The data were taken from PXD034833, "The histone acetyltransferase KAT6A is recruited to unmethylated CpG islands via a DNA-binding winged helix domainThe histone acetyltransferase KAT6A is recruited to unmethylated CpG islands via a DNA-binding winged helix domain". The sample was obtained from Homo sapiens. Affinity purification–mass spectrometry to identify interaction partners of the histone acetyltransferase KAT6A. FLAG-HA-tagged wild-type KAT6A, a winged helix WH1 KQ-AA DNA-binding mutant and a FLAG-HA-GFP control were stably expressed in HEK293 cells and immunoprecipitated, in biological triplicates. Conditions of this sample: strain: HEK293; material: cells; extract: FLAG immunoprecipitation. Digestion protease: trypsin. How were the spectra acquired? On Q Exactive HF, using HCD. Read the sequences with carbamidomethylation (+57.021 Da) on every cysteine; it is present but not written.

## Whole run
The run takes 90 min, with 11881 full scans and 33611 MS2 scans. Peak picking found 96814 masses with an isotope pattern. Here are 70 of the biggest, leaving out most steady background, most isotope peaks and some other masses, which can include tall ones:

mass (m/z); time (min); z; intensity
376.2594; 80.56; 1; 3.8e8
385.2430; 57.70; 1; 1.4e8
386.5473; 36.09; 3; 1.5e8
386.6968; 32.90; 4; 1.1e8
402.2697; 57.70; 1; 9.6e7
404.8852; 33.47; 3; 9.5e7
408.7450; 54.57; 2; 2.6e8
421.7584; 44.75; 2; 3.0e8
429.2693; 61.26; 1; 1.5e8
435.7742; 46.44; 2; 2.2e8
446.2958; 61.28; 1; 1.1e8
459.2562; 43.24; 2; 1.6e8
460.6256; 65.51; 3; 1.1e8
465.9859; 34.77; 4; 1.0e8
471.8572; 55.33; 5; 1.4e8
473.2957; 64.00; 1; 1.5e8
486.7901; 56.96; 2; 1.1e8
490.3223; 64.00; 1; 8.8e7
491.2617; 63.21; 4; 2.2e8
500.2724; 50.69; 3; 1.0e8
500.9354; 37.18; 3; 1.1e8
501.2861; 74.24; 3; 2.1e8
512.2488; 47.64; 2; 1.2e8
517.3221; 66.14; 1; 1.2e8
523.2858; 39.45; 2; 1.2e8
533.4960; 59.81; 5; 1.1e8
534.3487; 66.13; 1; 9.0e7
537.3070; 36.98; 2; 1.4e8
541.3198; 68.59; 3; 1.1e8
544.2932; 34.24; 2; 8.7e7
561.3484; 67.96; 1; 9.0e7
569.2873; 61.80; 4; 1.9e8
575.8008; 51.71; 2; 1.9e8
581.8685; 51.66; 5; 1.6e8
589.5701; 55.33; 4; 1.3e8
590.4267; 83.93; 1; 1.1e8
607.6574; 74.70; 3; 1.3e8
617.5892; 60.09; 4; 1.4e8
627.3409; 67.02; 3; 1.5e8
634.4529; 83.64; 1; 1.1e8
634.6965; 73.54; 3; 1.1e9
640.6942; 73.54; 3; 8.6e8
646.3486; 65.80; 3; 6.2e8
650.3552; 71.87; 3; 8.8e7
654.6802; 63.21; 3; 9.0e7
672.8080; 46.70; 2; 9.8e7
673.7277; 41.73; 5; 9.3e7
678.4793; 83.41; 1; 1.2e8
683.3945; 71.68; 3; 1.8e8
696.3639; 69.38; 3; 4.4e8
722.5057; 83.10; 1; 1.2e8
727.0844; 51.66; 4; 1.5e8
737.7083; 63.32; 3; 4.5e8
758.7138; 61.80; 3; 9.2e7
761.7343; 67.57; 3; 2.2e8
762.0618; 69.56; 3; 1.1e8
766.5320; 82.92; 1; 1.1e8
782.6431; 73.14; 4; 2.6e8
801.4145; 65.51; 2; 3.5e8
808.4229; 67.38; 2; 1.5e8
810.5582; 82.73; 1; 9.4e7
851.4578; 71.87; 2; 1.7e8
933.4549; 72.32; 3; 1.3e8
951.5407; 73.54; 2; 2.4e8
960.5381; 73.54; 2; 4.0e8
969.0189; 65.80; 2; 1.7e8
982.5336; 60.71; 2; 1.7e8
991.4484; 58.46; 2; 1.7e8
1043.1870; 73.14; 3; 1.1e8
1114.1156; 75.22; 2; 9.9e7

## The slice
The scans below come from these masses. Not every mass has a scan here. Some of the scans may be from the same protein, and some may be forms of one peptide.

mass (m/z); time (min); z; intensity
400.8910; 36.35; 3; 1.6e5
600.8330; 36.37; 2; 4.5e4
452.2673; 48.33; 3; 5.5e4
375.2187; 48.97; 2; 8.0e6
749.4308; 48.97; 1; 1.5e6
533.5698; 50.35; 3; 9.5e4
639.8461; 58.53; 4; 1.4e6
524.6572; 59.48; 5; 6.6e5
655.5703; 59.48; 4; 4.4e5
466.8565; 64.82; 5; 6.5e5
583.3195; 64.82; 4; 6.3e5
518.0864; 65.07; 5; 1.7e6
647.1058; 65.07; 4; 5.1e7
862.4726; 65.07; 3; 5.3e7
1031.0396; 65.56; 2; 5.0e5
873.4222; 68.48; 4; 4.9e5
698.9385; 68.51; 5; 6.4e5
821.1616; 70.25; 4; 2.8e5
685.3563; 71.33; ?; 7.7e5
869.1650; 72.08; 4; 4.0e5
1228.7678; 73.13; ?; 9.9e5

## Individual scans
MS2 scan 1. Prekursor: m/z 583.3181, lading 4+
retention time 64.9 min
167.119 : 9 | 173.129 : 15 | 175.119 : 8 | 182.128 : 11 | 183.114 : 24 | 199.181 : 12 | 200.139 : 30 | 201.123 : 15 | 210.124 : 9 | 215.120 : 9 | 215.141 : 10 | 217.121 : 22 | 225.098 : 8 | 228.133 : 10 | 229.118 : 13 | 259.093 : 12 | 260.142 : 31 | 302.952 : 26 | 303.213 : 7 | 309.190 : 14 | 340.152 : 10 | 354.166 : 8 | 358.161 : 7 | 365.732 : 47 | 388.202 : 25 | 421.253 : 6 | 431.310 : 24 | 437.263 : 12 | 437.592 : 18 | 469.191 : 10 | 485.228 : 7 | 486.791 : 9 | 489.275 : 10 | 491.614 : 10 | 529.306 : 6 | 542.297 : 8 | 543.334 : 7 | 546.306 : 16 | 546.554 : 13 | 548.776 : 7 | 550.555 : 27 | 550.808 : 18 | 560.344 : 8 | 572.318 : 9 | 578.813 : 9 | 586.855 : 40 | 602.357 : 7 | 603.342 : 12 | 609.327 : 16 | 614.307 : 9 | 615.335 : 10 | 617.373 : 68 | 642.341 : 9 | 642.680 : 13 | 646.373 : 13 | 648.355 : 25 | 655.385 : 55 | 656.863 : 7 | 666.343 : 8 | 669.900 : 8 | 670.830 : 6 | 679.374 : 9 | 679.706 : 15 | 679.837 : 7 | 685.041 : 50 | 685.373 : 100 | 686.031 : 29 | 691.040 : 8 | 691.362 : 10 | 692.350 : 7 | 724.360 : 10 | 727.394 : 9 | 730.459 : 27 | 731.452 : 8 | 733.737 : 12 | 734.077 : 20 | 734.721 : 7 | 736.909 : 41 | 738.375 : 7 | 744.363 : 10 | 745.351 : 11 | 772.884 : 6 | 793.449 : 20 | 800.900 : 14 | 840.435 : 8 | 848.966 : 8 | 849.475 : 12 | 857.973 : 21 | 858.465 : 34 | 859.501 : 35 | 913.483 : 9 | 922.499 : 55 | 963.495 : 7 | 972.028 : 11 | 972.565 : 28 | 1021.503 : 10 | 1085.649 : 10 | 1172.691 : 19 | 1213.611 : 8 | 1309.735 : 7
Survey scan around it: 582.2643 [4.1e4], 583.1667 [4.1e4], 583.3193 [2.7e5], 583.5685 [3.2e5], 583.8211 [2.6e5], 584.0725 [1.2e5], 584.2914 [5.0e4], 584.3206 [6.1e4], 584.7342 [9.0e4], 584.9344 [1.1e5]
Match: MKQVEELYHSLLELGEKRK - firm, 99%
From: Spectrin alpha chain, non-erythrocytic 1 (SPTAN1, Q13813)
Peak labels:
303.213 y2
431.310 y3
560.344 y4
617.373 y5
309.190 y5++
730.459 y6
365.732 y6++
859.501 y7
972.565 y8
486.791 y8++
1085.649 y9
543.334 y9++
1172.691 y10
586.855 y10++
1309.735 y11
655.385 y11++
437.263 y11+++
736.909 y12++
491.614 y12+++
793.449 y13++
529.306 y13+++
857.973 y14++
572.318 y14+++
922.499 y15++
615.335 y15+++
972.028 y16++
648.355 y16+++
691.040 y17+++
733.737 y18+++
550.555 y18++++
260.142 b2
388.202 b3
745.351 b6
1021.503 b8
679.837 b11++
800.900 b13++
421.253 y7-H2O++
646.373 y11-H2O++
848.966 y14-H2O++
849.475 y14-NH3++
913.483 y15-H2O++
840.435 b7-H2O
670.830 b11-H2O++
578.813 prec-H2O++++
173.129 internal SL-CO
183.114 internal SL-H2O
200.139 internal QV-CO
201.123 internal SL
225.098 internal HS
228.133 internal QV
229.118 internal VE
259.093 internal EE
358.161 internal VEE
550.808 y18++++ M+1
734.077 y18+++ M+1

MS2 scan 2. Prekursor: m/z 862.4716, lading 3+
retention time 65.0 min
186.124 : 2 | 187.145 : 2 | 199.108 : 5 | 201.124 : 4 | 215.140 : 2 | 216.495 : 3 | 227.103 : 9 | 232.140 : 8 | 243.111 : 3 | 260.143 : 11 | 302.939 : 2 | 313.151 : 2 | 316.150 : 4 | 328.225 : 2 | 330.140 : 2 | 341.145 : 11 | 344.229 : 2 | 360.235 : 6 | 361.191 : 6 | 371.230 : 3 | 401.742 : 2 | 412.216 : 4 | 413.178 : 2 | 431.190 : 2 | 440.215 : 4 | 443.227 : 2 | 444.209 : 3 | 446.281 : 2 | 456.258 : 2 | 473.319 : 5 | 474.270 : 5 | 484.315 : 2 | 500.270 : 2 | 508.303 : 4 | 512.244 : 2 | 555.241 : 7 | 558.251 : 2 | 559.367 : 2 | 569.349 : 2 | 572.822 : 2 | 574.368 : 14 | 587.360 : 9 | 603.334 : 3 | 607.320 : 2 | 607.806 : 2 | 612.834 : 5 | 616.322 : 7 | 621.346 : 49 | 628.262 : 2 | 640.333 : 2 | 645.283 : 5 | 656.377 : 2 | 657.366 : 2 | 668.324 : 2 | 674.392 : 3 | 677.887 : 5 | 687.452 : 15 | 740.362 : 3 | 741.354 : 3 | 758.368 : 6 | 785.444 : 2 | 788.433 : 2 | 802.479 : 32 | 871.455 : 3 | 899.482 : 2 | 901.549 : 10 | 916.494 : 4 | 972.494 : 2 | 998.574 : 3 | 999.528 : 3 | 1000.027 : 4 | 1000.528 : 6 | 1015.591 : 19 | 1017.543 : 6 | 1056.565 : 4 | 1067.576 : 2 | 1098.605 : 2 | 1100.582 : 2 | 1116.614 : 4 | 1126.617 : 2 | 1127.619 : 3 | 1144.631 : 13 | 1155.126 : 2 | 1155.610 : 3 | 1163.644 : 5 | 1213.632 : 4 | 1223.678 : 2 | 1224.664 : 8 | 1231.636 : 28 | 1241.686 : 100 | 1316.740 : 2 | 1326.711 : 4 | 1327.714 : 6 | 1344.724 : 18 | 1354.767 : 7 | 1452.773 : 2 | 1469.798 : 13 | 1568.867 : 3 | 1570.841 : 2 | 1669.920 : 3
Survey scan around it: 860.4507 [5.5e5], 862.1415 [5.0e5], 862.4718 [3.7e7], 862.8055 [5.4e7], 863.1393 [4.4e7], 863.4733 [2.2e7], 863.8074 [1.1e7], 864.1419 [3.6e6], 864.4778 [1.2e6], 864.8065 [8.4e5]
Match: MKTILSNQTVDIPENVDITLKGR - firm, 99%
From: Large ribosomal subunit protein uL6 (RPL9, P32969)
Peak labels:
232.140 y2
360.235 y3
473.319 y4
574.368 y5
687.452 y6
344.229 y6++
802.479 y7
401.742 y7++
901.549 y8
1015.591 y9
508.303 y9++
1144.631 y10
572.822 y10++
1241.686 y11
621.346 y11++
1354.767 y12
677.887 y12++
1469.798 y13
1568.867 y14
1669.920 y15
899.482 y16++
1000.027 y18++
1056.565 y19++
1163.644 y21++
260.143 b2
361.191 b3
474.270 b4
587.360 b5
674.392 b6
788.433 b7
916.494 b8
1017.543 b9
1116.614 b10
1231.636 b11
616.322 b11++
1344.724 b12
785.444 y7-NH3
998.574 y9-NH3
1126.617 y10-H2O
1127.619 y10-NH3
1223.678 y11-H2O
1224.664 y11-NH3
612.834 y11-NH3++
1452.773 y13-NH3
1155.126 y21-NH3++
569.349 b5-H2O
656.377 b6-H2O
657.366 b6-NH3
999.528 b9-H2O
500.270 b9-H2O++
1098.605 b10-H2O
1213.632 b11-H2O
607.320 b11-H2O++
607.806 b11-NH3++
1326.711 b12-H2O
446.281 a4
559.367 a5
186.124 internal KG
187.145 internal TI-CO
199.108 internal PE-CO
201.124 internal LS
215.140 internal TI
227.103 internal PE
243.111 internal NQ
316.150 internal TVD
328.225 internal TIL
330.140 internal SNQ
341.145 internal PEN
431.190 internal SNQT
440.215 internal PENV
443.227 internal LSNQ
444.209 internal QTVD
555.241 internal PENVD
668.324 internal PENVDI
1000.528 y18++ M+1
1327.714 b12-H2O M+1

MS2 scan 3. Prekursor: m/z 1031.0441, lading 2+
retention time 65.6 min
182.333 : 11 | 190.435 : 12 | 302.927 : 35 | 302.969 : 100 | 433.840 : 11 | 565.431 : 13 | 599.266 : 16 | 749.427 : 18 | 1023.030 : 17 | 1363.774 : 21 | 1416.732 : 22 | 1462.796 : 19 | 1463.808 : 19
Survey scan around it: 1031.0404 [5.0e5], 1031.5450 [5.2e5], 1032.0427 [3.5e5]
Match: TICSHVQNMIKGVTLGFR - tentative, 60%; something unlisted - tentative, 40%
From: Large ribosomal subunit protein uL6 (RPL9, P32969), if the peptide is right
Peak labels:
749.427 y7
1363.774 y12
1462.796 y13
599.266 b5
1463.808 y13 M+1

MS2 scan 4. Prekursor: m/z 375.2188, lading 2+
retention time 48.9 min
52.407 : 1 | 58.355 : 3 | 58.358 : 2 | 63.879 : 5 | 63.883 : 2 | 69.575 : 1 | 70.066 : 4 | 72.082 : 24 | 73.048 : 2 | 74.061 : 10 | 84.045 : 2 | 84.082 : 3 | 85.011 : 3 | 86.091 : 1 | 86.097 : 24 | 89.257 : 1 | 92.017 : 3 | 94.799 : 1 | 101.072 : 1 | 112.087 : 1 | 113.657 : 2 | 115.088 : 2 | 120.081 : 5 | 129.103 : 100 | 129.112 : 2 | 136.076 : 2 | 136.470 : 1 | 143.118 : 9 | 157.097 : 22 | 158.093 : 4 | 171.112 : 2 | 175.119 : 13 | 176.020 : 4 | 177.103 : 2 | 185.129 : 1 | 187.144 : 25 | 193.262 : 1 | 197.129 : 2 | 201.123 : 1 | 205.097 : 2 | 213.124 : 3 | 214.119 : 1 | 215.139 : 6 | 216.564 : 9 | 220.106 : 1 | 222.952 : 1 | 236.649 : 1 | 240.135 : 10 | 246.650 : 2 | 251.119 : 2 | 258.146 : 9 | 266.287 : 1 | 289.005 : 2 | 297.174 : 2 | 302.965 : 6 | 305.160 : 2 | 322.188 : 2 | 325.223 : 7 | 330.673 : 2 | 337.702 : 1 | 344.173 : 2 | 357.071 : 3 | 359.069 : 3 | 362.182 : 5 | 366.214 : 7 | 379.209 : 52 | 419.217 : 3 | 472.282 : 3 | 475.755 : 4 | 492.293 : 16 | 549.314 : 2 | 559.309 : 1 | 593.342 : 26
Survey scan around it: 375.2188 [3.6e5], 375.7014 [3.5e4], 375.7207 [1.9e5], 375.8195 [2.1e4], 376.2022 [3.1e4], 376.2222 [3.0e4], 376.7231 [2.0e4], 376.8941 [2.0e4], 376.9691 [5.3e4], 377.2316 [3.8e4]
Match: GVTLGFR - firm, 98%
From: Large ribosomal subunit protein uL6 (RPL9, P32969)
Peak labels:
175.119 y1
322.188 y2
379.209 y3
492.293 y4
246.650 y4++
593.342 y5
297.174 y5++
157.097 b2
258.146 b3
158.093 y1-NH3
305.160 y2-NH3
362.182 y3-NH3
337.702 y6-H2O++
240.135 b3-H2O
129.103 a2
366.214 prec-H2O++
143.118 internal LG-CO
171.112 internal LG
177.103 internal GF-CO
187.144 internal TL-CO
197.129 internal TL-H2O
201.123 internal VT
205.097 internal GF
215.139 internal TL
72.082 immonium V
74.061 immonium T
86.097 immonium L/I
112.087 immonium R-NH3
120.081 immonium F

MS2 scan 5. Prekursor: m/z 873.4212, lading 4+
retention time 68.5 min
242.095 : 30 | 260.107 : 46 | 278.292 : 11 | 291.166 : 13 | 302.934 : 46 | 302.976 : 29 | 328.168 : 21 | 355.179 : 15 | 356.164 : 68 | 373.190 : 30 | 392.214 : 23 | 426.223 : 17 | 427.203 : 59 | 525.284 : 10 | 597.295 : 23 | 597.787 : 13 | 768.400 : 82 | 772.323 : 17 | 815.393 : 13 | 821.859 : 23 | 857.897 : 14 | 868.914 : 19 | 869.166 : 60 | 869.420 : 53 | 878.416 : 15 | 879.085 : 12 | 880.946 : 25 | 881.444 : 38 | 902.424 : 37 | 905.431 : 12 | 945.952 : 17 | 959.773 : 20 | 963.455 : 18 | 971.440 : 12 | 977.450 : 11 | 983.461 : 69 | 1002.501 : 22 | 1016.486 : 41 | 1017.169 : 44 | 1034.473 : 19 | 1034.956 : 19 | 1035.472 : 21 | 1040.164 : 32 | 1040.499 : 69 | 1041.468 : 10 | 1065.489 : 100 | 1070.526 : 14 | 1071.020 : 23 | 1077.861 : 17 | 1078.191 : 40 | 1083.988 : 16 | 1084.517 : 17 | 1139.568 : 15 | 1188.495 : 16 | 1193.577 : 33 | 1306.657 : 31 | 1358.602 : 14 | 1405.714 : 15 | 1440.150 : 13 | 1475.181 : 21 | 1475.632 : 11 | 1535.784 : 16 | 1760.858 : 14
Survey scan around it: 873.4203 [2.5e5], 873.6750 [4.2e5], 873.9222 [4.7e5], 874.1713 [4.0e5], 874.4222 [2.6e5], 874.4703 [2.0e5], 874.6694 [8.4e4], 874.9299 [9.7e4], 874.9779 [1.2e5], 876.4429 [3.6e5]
Match: QMIAVADENQNHHLEPEEVLKYSEFFTGSK - firm, 99%
From: 45 kDa calcium-binding protein (SDF4, Q9BRK5)
Peak labels:
291.166 y3
392.214 y4
815.393 y7
902.424 y8
1065.489 y9
1193.577 y10
597.295 y10++
1306.657 y11
1760.858 y15
880.946 y15++
1070.526 y18++
959.773 y24+++
983.461 y25+++
1016.486 y26+++
1040.164 y27+++
1077.861 y28+++
260.107 b2
373.190 b3
242.095 b2-H2O
355.179 b3-H2O
356.164 b3-NH3
427.203 b4-NH3
525.284 b5-H2O
1034.473 b18-H2O++
1034.956 b18-NH3++
1083.988 b19-H2O++
868.914 prec-H2O++++
869.166 prec-NH3++++
869.420 prec-NH3++++ M+1
881.444 y15++ M+1
1040.499 y27+++ M+1
1071.020 y18++ M+1
1078.191 y28+++ M+1

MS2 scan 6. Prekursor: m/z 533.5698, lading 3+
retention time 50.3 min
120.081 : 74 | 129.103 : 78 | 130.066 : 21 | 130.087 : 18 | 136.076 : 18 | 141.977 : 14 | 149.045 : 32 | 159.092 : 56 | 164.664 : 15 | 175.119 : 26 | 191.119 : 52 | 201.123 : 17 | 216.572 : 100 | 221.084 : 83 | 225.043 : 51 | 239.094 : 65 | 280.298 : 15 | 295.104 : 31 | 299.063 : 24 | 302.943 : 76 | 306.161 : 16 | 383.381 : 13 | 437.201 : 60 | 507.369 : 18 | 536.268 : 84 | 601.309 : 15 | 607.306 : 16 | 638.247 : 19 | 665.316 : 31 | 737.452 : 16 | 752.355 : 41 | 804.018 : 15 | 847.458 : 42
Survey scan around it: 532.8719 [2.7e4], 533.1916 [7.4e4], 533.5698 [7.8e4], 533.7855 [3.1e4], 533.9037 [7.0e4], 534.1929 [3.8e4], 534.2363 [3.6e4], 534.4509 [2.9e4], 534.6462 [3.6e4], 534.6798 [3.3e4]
Match: KDDSTWNSEVMMR - firm, 99%
From: Sp110 nuclear body protein (SP110, Q9HB58)
Peak labels:
175.119 y1
306.161 y2
437.201 y3
536.268 y4
665.316 y5
752.355 y6
159.092 immonium W

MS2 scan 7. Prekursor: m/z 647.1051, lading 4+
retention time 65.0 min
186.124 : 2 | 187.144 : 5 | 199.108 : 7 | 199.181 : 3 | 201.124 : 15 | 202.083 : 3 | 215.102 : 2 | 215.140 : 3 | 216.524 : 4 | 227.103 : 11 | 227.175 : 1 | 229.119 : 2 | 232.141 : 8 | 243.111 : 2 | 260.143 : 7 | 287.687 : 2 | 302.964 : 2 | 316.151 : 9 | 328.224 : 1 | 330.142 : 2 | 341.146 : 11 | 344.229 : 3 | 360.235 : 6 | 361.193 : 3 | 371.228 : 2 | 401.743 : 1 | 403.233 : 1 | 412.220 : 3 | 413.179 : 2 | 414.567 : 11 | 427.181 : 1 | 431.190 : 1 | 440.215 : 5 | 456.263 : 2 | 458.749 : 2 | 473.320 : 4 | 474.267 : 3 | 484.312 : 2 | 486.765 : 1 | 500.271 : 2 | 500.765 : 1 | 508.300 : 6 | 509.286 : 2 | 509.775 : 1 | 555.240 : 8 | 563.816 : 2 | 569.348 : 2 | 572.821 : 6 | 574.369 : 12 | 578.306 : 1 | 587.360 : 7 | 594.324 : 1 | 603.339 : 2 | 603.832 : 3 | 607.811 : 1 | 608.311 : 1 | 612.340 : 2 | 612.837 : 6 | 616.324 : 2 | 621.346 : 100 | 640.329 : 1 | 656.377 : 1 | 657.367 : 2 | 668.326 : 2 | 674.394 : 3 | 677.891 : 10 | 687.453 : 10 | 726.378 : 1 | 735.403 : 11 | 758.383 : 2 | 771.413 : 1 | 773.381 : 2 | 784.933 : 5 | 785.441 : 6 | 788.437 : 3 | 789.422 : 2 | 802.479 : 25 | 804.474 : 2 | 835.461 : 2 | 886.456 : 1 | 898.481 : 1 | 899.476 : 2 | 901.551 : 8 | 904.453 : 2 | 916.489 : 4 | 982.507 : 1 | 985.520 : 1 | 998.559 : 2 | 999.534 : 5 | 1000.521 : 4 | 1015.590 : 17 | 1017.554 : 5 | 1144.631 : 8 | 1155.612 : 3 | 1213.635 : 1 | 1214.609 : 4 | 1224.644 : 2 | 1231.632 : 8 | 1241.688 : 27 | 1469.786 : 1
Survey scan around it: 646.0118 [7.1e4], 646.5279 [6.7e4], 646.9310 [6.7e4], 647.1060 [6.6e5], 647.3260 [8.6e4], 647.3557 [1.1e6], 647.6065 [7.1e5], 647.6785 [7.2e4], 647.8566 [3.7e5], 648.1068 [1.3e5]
The same neutral mass as scan 2, at another charge and at about the same time. The peaks in common include that scan's y9, y9++, y10, y10++, y11, y11++, y12++ and y13.
Match: MKTILSNQTVDIPENVDITLKGR - firm, 99%
From: Large ribosomal subunit protein uL6 (RPL9, P32969)
Peak labels:
232.141 y2
360.235 y3
473.320 y4
574.369 y5
287.687 y5++
687.453 y6
344.229 y6++
802.479 y7
401.743 y7++
901.551 y8
1015.590 y9
508.300 y9++
1144.631 y10
572.821 y10++
1241.688 y11
621.346 y11++
414.567 y11+++
677.891 y12++
1469.786 y13
735.403 y13++
784.933 y14++
835.461 y15++
260.143 b2
361.193 b3
587.360 b5
674.394 b6
788.437 b7
916.489 b8
458.749 b8++
1017.554 b9
1231.632 b11
616.324 b11++
998.559 y9-NH3
563.816 y10-H2O++
1224.644 y11-NH3
612.340 y11-H2O++
612.837 y11-NH3++
456.263 b4-H2O
569.348 b5-H2O
656.377 b6-H2O
657.367 b6-NH3
771.413 b7-NH3
898.481 b8-H2O
999.534 b9-H2O
1000.521 b9-NH3
500.271 b9-H2O++
500.765 b9-NH3++
1213.635 b11-H2O
1214.609 b11-NH3
607.811 b11-NH3++
186.124 internal KG
187.144 internal TI-CO
199.108 internal PE-CO
199.181 internal IL-CO
201.124 internal LS
202.083 internal SN
215.102 internal VD
215.140 internal TI
227.103 internal PE
227.175 internal IL
229.119 internal DI
243.111 internal NQ
316.151 internal TVD
328.224 internal TIL
330.142 internal SNQ
341.146 internal PEN
431.190 internal SNQT
440.215 internal PENV
555.240 internal PENVD
668.326 internal PENVDI
608.311 b11-NH3++ M+1
785.441 y14++ M+1

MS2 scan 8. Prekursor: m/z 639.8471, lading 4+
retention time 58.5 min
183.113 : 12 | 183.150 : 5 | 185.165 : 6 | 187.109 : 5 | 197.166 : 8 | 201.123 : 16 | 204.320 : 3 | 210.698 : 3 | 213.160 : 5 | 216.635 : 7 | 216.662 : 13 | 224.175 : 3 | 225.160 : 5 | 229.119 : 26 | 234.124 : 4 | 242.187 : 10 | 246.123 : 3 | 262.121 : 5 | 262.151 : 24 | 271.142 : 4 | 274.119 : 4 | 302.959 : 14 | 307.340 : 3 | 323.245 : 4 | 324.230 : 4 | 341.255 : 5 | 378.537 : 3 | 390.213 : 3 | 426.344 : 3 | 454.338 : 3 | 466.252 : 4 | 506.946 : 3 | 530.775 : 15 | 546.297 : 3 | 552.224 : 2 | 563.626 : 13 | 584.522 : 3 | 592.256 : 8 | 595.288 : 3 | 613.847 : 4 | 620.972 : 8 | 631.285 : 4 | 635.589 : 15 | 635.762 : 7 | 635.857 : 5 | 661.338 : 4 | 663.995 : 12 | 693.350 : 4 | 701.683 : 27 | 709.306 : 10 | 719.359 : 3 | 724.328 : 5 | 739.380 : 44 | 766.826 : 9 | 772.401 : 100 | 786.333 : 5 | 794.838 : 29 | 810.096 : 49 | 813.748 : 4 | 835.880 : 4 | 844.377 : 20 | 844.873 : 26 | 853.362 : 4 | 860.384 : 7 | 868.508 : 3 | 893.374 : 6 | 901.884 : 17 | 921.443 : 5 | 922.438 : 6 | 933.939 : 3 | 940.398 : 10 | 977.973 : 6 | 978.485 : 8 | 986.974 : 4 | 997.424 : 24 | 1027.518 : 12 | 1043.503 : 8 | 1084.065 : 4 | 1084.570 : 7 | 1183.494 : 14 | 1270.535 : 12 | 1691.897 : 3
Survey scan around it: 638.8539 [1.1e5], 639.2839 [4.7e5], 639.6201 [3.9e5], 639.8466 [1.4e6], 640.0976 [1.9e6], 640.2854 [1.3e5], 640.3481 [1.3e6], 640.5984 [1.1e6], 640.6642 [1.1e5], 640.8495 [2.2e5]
Match: KLVIIEGDLERTEERAELAESR - firm, 99%
From: Isoform 2 of Tropomyosin alpha-3 chain (TPM3, P06753-2) (or a close relative)
Peak labels:
262.151 y2
466.252 y8++
530.775 y9++
595.288 y10++
563.626 y14+++
620.972 y16+++
663.995 y17+++
701.683 y18+++
739.380 y19+++
772.401 y20+++
810.096 y21+++
242.187 b2
341.255 b3
454.338 b4
868.508 b8
1043.503 y9-NH3
922.438 y16-NH3++
986.974 y17-NH3++
224.175 b2-H2O
225.160 b2-NH3
323.245 b3-H2O
324.230 b3-NH3
426.344 a4
635.589 prec-NH3++++
185.165 internal LV-CO
213.160 internal LV
Probable co-eluting peptide: LDVGNFSWGSECCTRK/3 at m/z 639.29, with b2 229.119, y5 724.328, y6 853.362, y7 940.398, y8 997.424, y9 1183.494, y10 1270.535

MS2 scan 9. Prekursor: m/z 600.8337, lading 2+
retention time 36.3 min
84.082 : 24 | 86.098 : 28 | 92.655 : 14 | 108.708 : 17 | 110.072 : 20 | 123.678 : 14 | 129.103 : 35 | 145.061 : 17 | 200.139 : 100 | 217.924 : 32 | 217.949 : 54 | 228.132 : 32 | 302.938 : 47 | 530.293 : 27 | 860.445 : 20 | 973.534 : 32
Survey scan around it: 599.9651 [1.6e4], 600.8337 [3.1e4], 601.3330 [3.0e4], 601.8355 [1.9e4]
Match: NILDSKPTANK - good, 85%; something unlisted - speculative, 15%
From: Coronin-1C (CORO1C, Q9ULV4)
Peak labels:
530.293 y5
860.445 y8
973.534 y9
228.132 b2
129.103 y1-H2O
200.139 a2
84.082 immonium K-NH3
86.098 immonium L/I

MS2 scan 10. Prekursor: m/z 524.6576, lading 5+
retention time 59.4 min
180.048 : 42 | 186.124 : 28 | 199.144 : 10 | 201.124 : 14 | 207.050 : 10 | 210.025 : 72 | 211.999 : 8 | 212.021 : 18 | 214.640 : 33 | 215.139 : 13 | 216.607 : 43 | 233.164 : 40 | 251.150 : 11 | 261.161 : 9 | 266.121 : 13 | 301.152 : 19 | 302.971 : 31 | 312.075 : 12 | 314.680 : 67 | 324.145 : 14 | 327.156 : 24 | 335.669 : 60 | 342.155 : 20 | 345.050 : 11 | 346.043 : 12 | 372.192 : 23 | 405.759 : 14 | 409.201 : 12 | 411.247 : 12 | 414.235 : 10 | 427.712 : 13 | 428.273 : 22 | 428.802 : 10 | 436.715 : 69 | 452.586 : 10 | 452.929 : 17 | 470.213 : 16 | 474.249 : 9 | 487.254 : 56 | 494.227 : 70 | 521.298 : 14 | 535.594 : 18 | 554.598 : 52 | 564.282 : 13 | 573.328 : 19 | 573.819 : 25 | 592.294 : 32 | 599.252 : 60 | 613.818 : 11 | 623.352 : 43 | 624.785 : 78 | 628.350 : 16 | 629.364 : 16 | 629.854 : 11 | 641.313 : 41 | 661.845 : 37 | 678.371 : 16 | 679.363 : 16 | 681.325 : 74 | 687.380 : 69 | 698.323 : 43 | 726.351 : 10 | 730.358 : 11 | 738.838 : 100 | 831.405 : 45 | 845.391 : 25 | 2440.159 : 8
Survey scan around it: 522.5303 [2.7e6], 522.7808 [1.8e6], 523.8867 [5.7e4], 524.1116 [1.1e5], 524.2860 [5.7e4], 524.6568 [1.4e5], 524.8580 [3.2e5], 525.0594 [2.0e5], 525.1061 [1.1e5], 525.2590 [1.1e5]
Match: GFHQEVFLGKDLGGFDEDAEPRR - firm, 99%
From: 45 kDa calcium-binding protein (SDF4, Q9BRK5)
Peak labels:
428.273 y3
214.640 y3++
628.350 y5
314.680 y5++
372.192 y6++
436.715 y7++
494.227 y8++
624.785 y11++
681.325 y12++
738.838 y13++
535.594 y14+++
831.405 y15++
554.598 y15+++
592.294 y16+++
641.313 y17+++
342.155 b3
470.213 b4
599.252 b5
698.323 b6
845.391 b7
411.247 y3-NH3
726.351 y6-NH3
427.712 y7-H2O++
324.145 b3-H2O
186.124 internal GK
233.164 internal FL-CO
261.161 internal FL
301.152 internal GKD
414.235 internal LGKD

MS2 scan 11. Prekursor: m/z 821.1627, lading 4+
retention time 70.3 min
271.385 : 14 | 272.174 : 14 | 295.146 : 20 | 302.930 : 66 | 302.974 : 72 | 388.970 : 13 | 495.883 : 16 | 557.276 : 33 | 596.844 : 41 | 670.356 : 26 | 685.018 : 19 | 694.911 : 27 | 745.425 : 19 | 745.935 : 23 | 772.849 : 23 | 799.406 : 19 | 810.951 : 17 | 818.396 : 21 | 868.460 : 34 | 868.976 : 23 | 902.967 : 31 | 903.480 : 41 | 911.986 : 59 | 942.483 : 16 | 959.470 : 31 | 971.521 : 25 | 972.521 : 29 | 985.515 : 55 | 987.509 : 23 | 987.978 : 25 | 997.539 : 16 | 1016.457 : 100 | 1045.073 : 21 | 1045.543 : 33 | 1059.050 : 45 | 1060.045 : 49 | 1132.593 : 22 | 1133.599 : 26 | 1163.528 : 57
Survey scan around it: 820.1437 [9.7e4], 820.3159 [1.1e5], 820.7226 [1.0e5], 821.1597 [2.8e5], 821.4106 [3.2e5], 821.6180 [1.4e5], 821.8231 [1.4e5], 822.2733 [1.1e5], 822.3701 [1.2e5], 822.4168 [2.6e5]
Match: TRAGGVGGLRVPAPVTMDSFFFGCELSGHTR with an M+2 precursor - good, 90%
From: Nucleoplasmin-3 (NPM3, O75607)
Peak labels:
557.276 y5
670.356 y6
799.406 y7
1016.457 y9
1163.528 y10
772.849 y13++
596.844 b13++
694.911 b15++
745.425 b16++
810.951 b17++
868.460 b18++
911.986 b19++
985.515 b20++
1059.050 b21++
1132.593 b22++
902.967 b19-H2O++
903.480 b19-NH3++
295.146 internal FF

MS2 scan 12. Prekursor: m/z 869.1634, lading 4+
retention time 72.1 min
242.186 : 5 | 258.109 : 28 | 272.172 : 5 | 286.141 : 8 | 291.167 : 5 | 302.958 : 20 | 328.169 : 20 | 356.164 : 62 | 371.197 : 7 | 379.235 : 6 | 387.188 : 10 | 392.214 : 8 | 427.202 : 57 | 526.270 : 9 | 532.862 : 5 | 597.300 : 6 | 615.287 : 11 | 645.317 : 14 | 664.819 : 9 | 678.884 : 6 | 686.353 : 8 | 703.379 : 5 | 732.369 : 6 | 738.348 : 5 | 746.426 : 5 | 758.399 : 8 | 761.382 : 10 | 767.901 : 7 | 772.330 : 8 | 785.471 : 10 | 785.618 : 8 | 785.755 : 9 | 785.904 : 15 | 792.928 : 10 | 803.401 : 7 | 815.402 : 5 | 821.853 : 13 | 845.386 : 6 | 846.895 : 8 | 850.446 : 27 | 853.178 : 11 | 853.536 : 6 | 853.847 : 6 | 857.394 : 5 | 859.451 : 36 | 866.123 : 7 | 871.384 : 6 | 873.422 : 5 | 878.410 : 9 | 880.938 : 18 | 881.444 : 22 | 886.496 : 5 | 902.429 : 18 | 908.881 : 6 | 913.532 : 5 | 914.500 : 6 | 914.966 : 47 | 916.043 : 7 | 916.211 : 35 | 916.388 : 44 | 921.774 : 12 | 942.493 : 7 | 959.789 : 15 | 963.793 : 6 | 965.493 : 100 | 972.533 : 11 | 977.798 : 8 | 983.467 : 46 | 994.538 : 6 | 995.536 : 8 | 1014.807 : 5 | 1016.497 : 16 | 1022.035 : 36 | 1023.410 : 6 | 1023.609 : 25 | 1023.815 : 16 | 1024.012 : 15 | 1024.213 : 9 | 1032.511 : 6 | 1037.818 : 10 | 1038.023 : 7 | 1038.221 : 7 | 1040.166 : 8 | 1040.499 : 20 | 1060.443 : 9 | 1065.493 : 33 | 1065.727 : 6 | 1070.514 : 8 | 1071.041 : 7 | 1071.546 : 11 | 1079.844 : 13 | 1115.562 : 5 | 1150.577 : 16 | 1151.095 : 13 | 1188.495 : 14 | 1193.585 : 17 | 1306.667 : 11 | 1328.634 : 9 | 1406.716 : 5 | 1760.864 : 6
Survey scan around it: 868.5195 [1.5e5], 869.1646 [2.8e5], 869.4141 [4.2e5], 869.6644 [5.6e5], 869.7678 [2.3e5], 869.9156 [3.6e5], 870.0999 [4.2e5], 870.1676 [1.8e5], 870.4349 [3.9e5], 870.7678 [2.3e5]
Against scan 5, this peptide measures about 17.03 Da lighter. Shared peaks include that scan's y11, y15, y15++, y18++, y24+++, y25+++, y26+++ and y27+++. Shifted by that mass: scan 5's b3 to 356.164.
Match: (-17.03)-QMIAVADENQNHHLEPEEVLKYSEFFTGSK - firm, 99%
From: 45 kDa calcium-binding protein (SDF4, Q9BRK5)
Peak labels:
291.167 y3
392.214 y4
686.353 y6
815.402 y7
902.429 y8
1065.493 y9
1193.585 y10
1306.667 y11
703.379 y12++
767.901 y13++
1760.864 y15
880.938 y15++
1070.514 y18++
878.410 y22+++
959.789 y24+++
983.467 y25+++
1016.497 y26+++
1040.166 y27+++
356.164 b3
427.202 b4
526.270 b5
597.300 b6
857.394 b15++
645.317 y11-NH3++
328.169 a3
286.141 internal VAD
881.444 y15++ M+1
1040.499 y27+++ M+1

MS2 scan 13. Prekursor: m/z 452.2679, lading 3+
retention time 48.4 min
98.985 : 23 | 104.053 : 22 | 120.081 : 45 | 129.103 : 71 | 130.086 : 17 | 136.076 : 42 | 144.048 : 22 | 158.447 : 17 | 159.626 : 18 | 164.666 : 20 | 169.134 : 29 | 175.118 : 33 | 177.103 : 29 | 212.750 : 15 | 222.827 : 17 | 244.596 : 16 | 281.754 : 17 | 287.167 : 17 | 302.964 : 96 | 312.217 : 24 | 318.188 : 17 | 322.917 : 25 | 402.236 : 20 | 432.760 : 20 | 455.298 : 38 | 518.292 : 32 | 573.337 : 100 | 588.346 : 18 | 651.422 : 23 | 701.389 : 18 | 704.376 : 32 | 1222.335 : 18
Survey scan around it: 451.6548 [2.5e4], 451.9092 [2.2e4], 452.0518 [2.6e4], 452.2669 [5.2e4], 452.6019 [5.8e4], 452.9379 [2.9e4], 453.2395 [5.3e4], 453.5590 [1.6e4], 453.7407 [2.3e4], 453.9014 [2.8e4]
Match: KVVQPVMPTSLR - good, 90%
From: Disks large-associated protein 5 (DLGAP5, Q15398)
Peak labels:
175.118 y1
573.337 y5
287.167 y5++
704.376 y6
455.298 b4
651.422 b6
104.053 immonium M

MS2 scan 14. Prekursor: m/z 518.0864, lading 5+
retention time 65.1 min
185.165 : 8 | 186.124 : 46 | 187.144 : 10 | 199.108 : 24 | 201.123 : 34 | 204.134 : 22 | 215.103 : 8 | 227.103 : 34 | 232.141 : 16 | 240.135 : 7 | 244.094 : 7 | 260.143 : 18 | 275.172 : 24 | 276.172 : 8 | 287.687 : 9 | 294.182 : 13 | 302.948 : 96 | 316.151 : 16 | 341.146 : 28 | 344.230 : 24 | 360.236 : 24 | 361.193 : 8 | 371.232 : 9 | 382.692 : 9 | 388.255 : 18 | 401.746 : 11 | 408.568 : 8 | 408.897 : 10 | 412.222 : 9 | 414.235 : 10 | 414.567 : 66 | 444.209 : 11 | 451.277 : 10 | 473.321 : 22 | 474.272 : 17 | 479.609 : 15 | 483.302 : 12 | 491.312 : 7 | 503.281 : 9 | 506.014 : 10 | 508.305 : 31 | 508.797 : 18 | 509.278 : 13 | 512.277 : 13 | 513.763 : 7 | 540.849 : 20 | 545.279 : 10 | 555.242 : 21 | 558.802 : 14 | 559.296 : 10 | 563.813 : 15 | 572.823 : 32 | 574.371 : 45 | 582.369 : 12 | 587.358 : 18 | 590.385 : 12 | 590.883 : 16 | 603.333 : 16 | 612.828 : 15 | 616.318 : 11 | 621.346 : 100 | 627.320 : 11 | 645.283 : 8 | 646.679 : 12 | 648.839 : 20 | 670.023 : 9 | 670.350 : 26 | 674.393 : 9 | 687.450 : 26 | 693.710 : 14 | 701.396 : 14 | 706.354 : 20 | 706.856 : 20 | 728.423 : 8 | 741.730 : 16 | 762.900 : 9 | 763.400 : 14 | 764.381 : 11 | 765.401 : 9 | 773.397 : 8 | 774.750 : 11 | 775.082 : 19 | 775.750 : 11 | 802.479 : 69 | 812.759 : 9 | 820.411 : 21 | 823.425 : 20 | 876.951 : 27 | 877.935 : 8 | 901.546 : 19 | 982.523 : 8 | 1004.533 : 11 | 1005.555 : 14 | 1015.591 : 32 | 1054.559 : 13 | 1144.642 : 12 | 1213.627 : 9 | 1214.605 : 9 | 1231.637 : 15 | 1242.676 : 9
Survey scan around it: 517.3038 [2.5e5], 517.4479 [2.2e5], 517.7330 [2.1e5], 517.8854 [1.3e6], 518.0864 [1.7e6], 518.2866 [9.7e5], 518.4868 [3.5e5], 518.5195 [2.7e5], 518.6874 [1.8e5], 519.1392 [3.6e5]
Match: MKTILSNQTVDIPENVDITLKGR with an M+1 precursor - firm, 99%
From: Large ribosomal subunit protein uL6 (RPL9, P32969)
Peak labels:
232.141 y2
360.236 y3
473.321 y4
574.371 y5
287.687 y5++
687.450 y6
344.230 y6++
802.479 y7
401.746 y7++
901.546 y8
451.277 y8++
1015.591 y9
508.305 y9++
1144.642 y10
572.823 y10++
621.346 y11++
414.567 y11+++
260.143 b2
361.193 b3
474.272 b4
587.358 b5
294.182 b5++
674.393 b6
509.278 b9++
558.802 b10++
1231.637 b11
616.318 b11++
563.813 y10-H2O++
612.828 y11-NH3++
1213.627 b11-H2O
1214.605 b11-NH3
186.124 internal KG
199.108 internal PE-CO
201.123 internal LS
215.103 internal VD
227.103 internal PE
244.094 internal EN
316.151 internal TVD
341.146 internal PEN
444.209 internal QTVD
555.242 internal PENVD

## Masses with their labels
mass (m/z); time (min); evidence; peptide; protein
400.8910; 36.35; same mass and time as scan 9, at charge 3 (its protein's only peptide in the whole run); NILDSKPTANK; CORO1C (rests on one peptide)
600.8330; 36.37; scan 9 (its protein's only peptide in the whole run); NILDSKPTANK; CORO1C (rests on one peptide)
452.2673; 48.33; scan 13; KVVQPVMPTSLR; DLGAP5
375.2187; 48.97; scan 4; GVTLGFR; RPL9
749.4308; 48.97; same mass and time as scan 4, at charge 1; GVTLGFR; RPL9
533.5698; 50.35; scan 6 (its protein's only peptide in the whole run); KDDSTWNSEVMMR; SP110 (rests on one peptide)
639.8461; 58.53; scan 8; KLVIIEGDLERTEERAELAESR; TPM3 (or a close relative)
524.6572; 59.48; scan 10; GFHQEVFLGKDLGGFDEDAEPRR; SDF4
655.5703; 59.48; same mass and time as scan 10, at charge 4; GFHQEVFLGKDLGGFDEDAEPRR; SDF4
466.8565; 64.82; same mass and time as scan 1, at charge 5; MKQVEELYHSLLELGEKRK; SPTAN1
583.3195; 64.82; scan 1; MKQVEELYHSLLELGEKRK; SPTAN1
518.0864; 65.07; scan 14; MKTILSNQTVDIPENVDITLKGR with an M+1 precursor; RPL9
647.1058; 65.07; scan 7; MKTILSNQTVDIPENVDITLKGR; RPL9
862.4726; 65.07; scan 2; MKTILSNQTVDIPENVDITLKGR; RPL9
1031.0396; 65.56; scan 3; TICSHVQNMIKGVTLGFR (uncertain); RPL9, if the peptide is right
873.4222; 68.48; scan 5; QMIAVADENQNHHLEPEEVLKYSEFFTGSK; SDF4
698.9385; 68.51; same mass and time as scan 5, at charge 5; QMIAVADENQNHHLEPEEVLKYSEFFTGSK; SDF4
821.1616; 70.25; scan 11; TRAGGVGGLRVPAPVTMDSFFFGCELSGHTR with an M+2 precursor; NPM3
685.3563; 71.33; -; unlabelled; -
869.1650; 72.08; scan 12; (-17.03)-QMIAVADENQNHHLEPEEVLKYSEFFTGSK; SDF4
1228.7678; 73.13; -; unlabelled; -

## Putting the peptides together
- Scans 2, 4, 7 and 14: 2 peptides of Large ribosomal subunit protein uL6 (RPL9, P32969). These scans cover residues 1-23 and 83-89 of its 192 residues. Scan 3 may belong here too.
- Scans 5, 10 and 12: 2 peptides of 45 kDa calcium-binding protein (SDF4, Q9BRK5). These scans cover residues 76-98 and 321-350 of its 362 residues.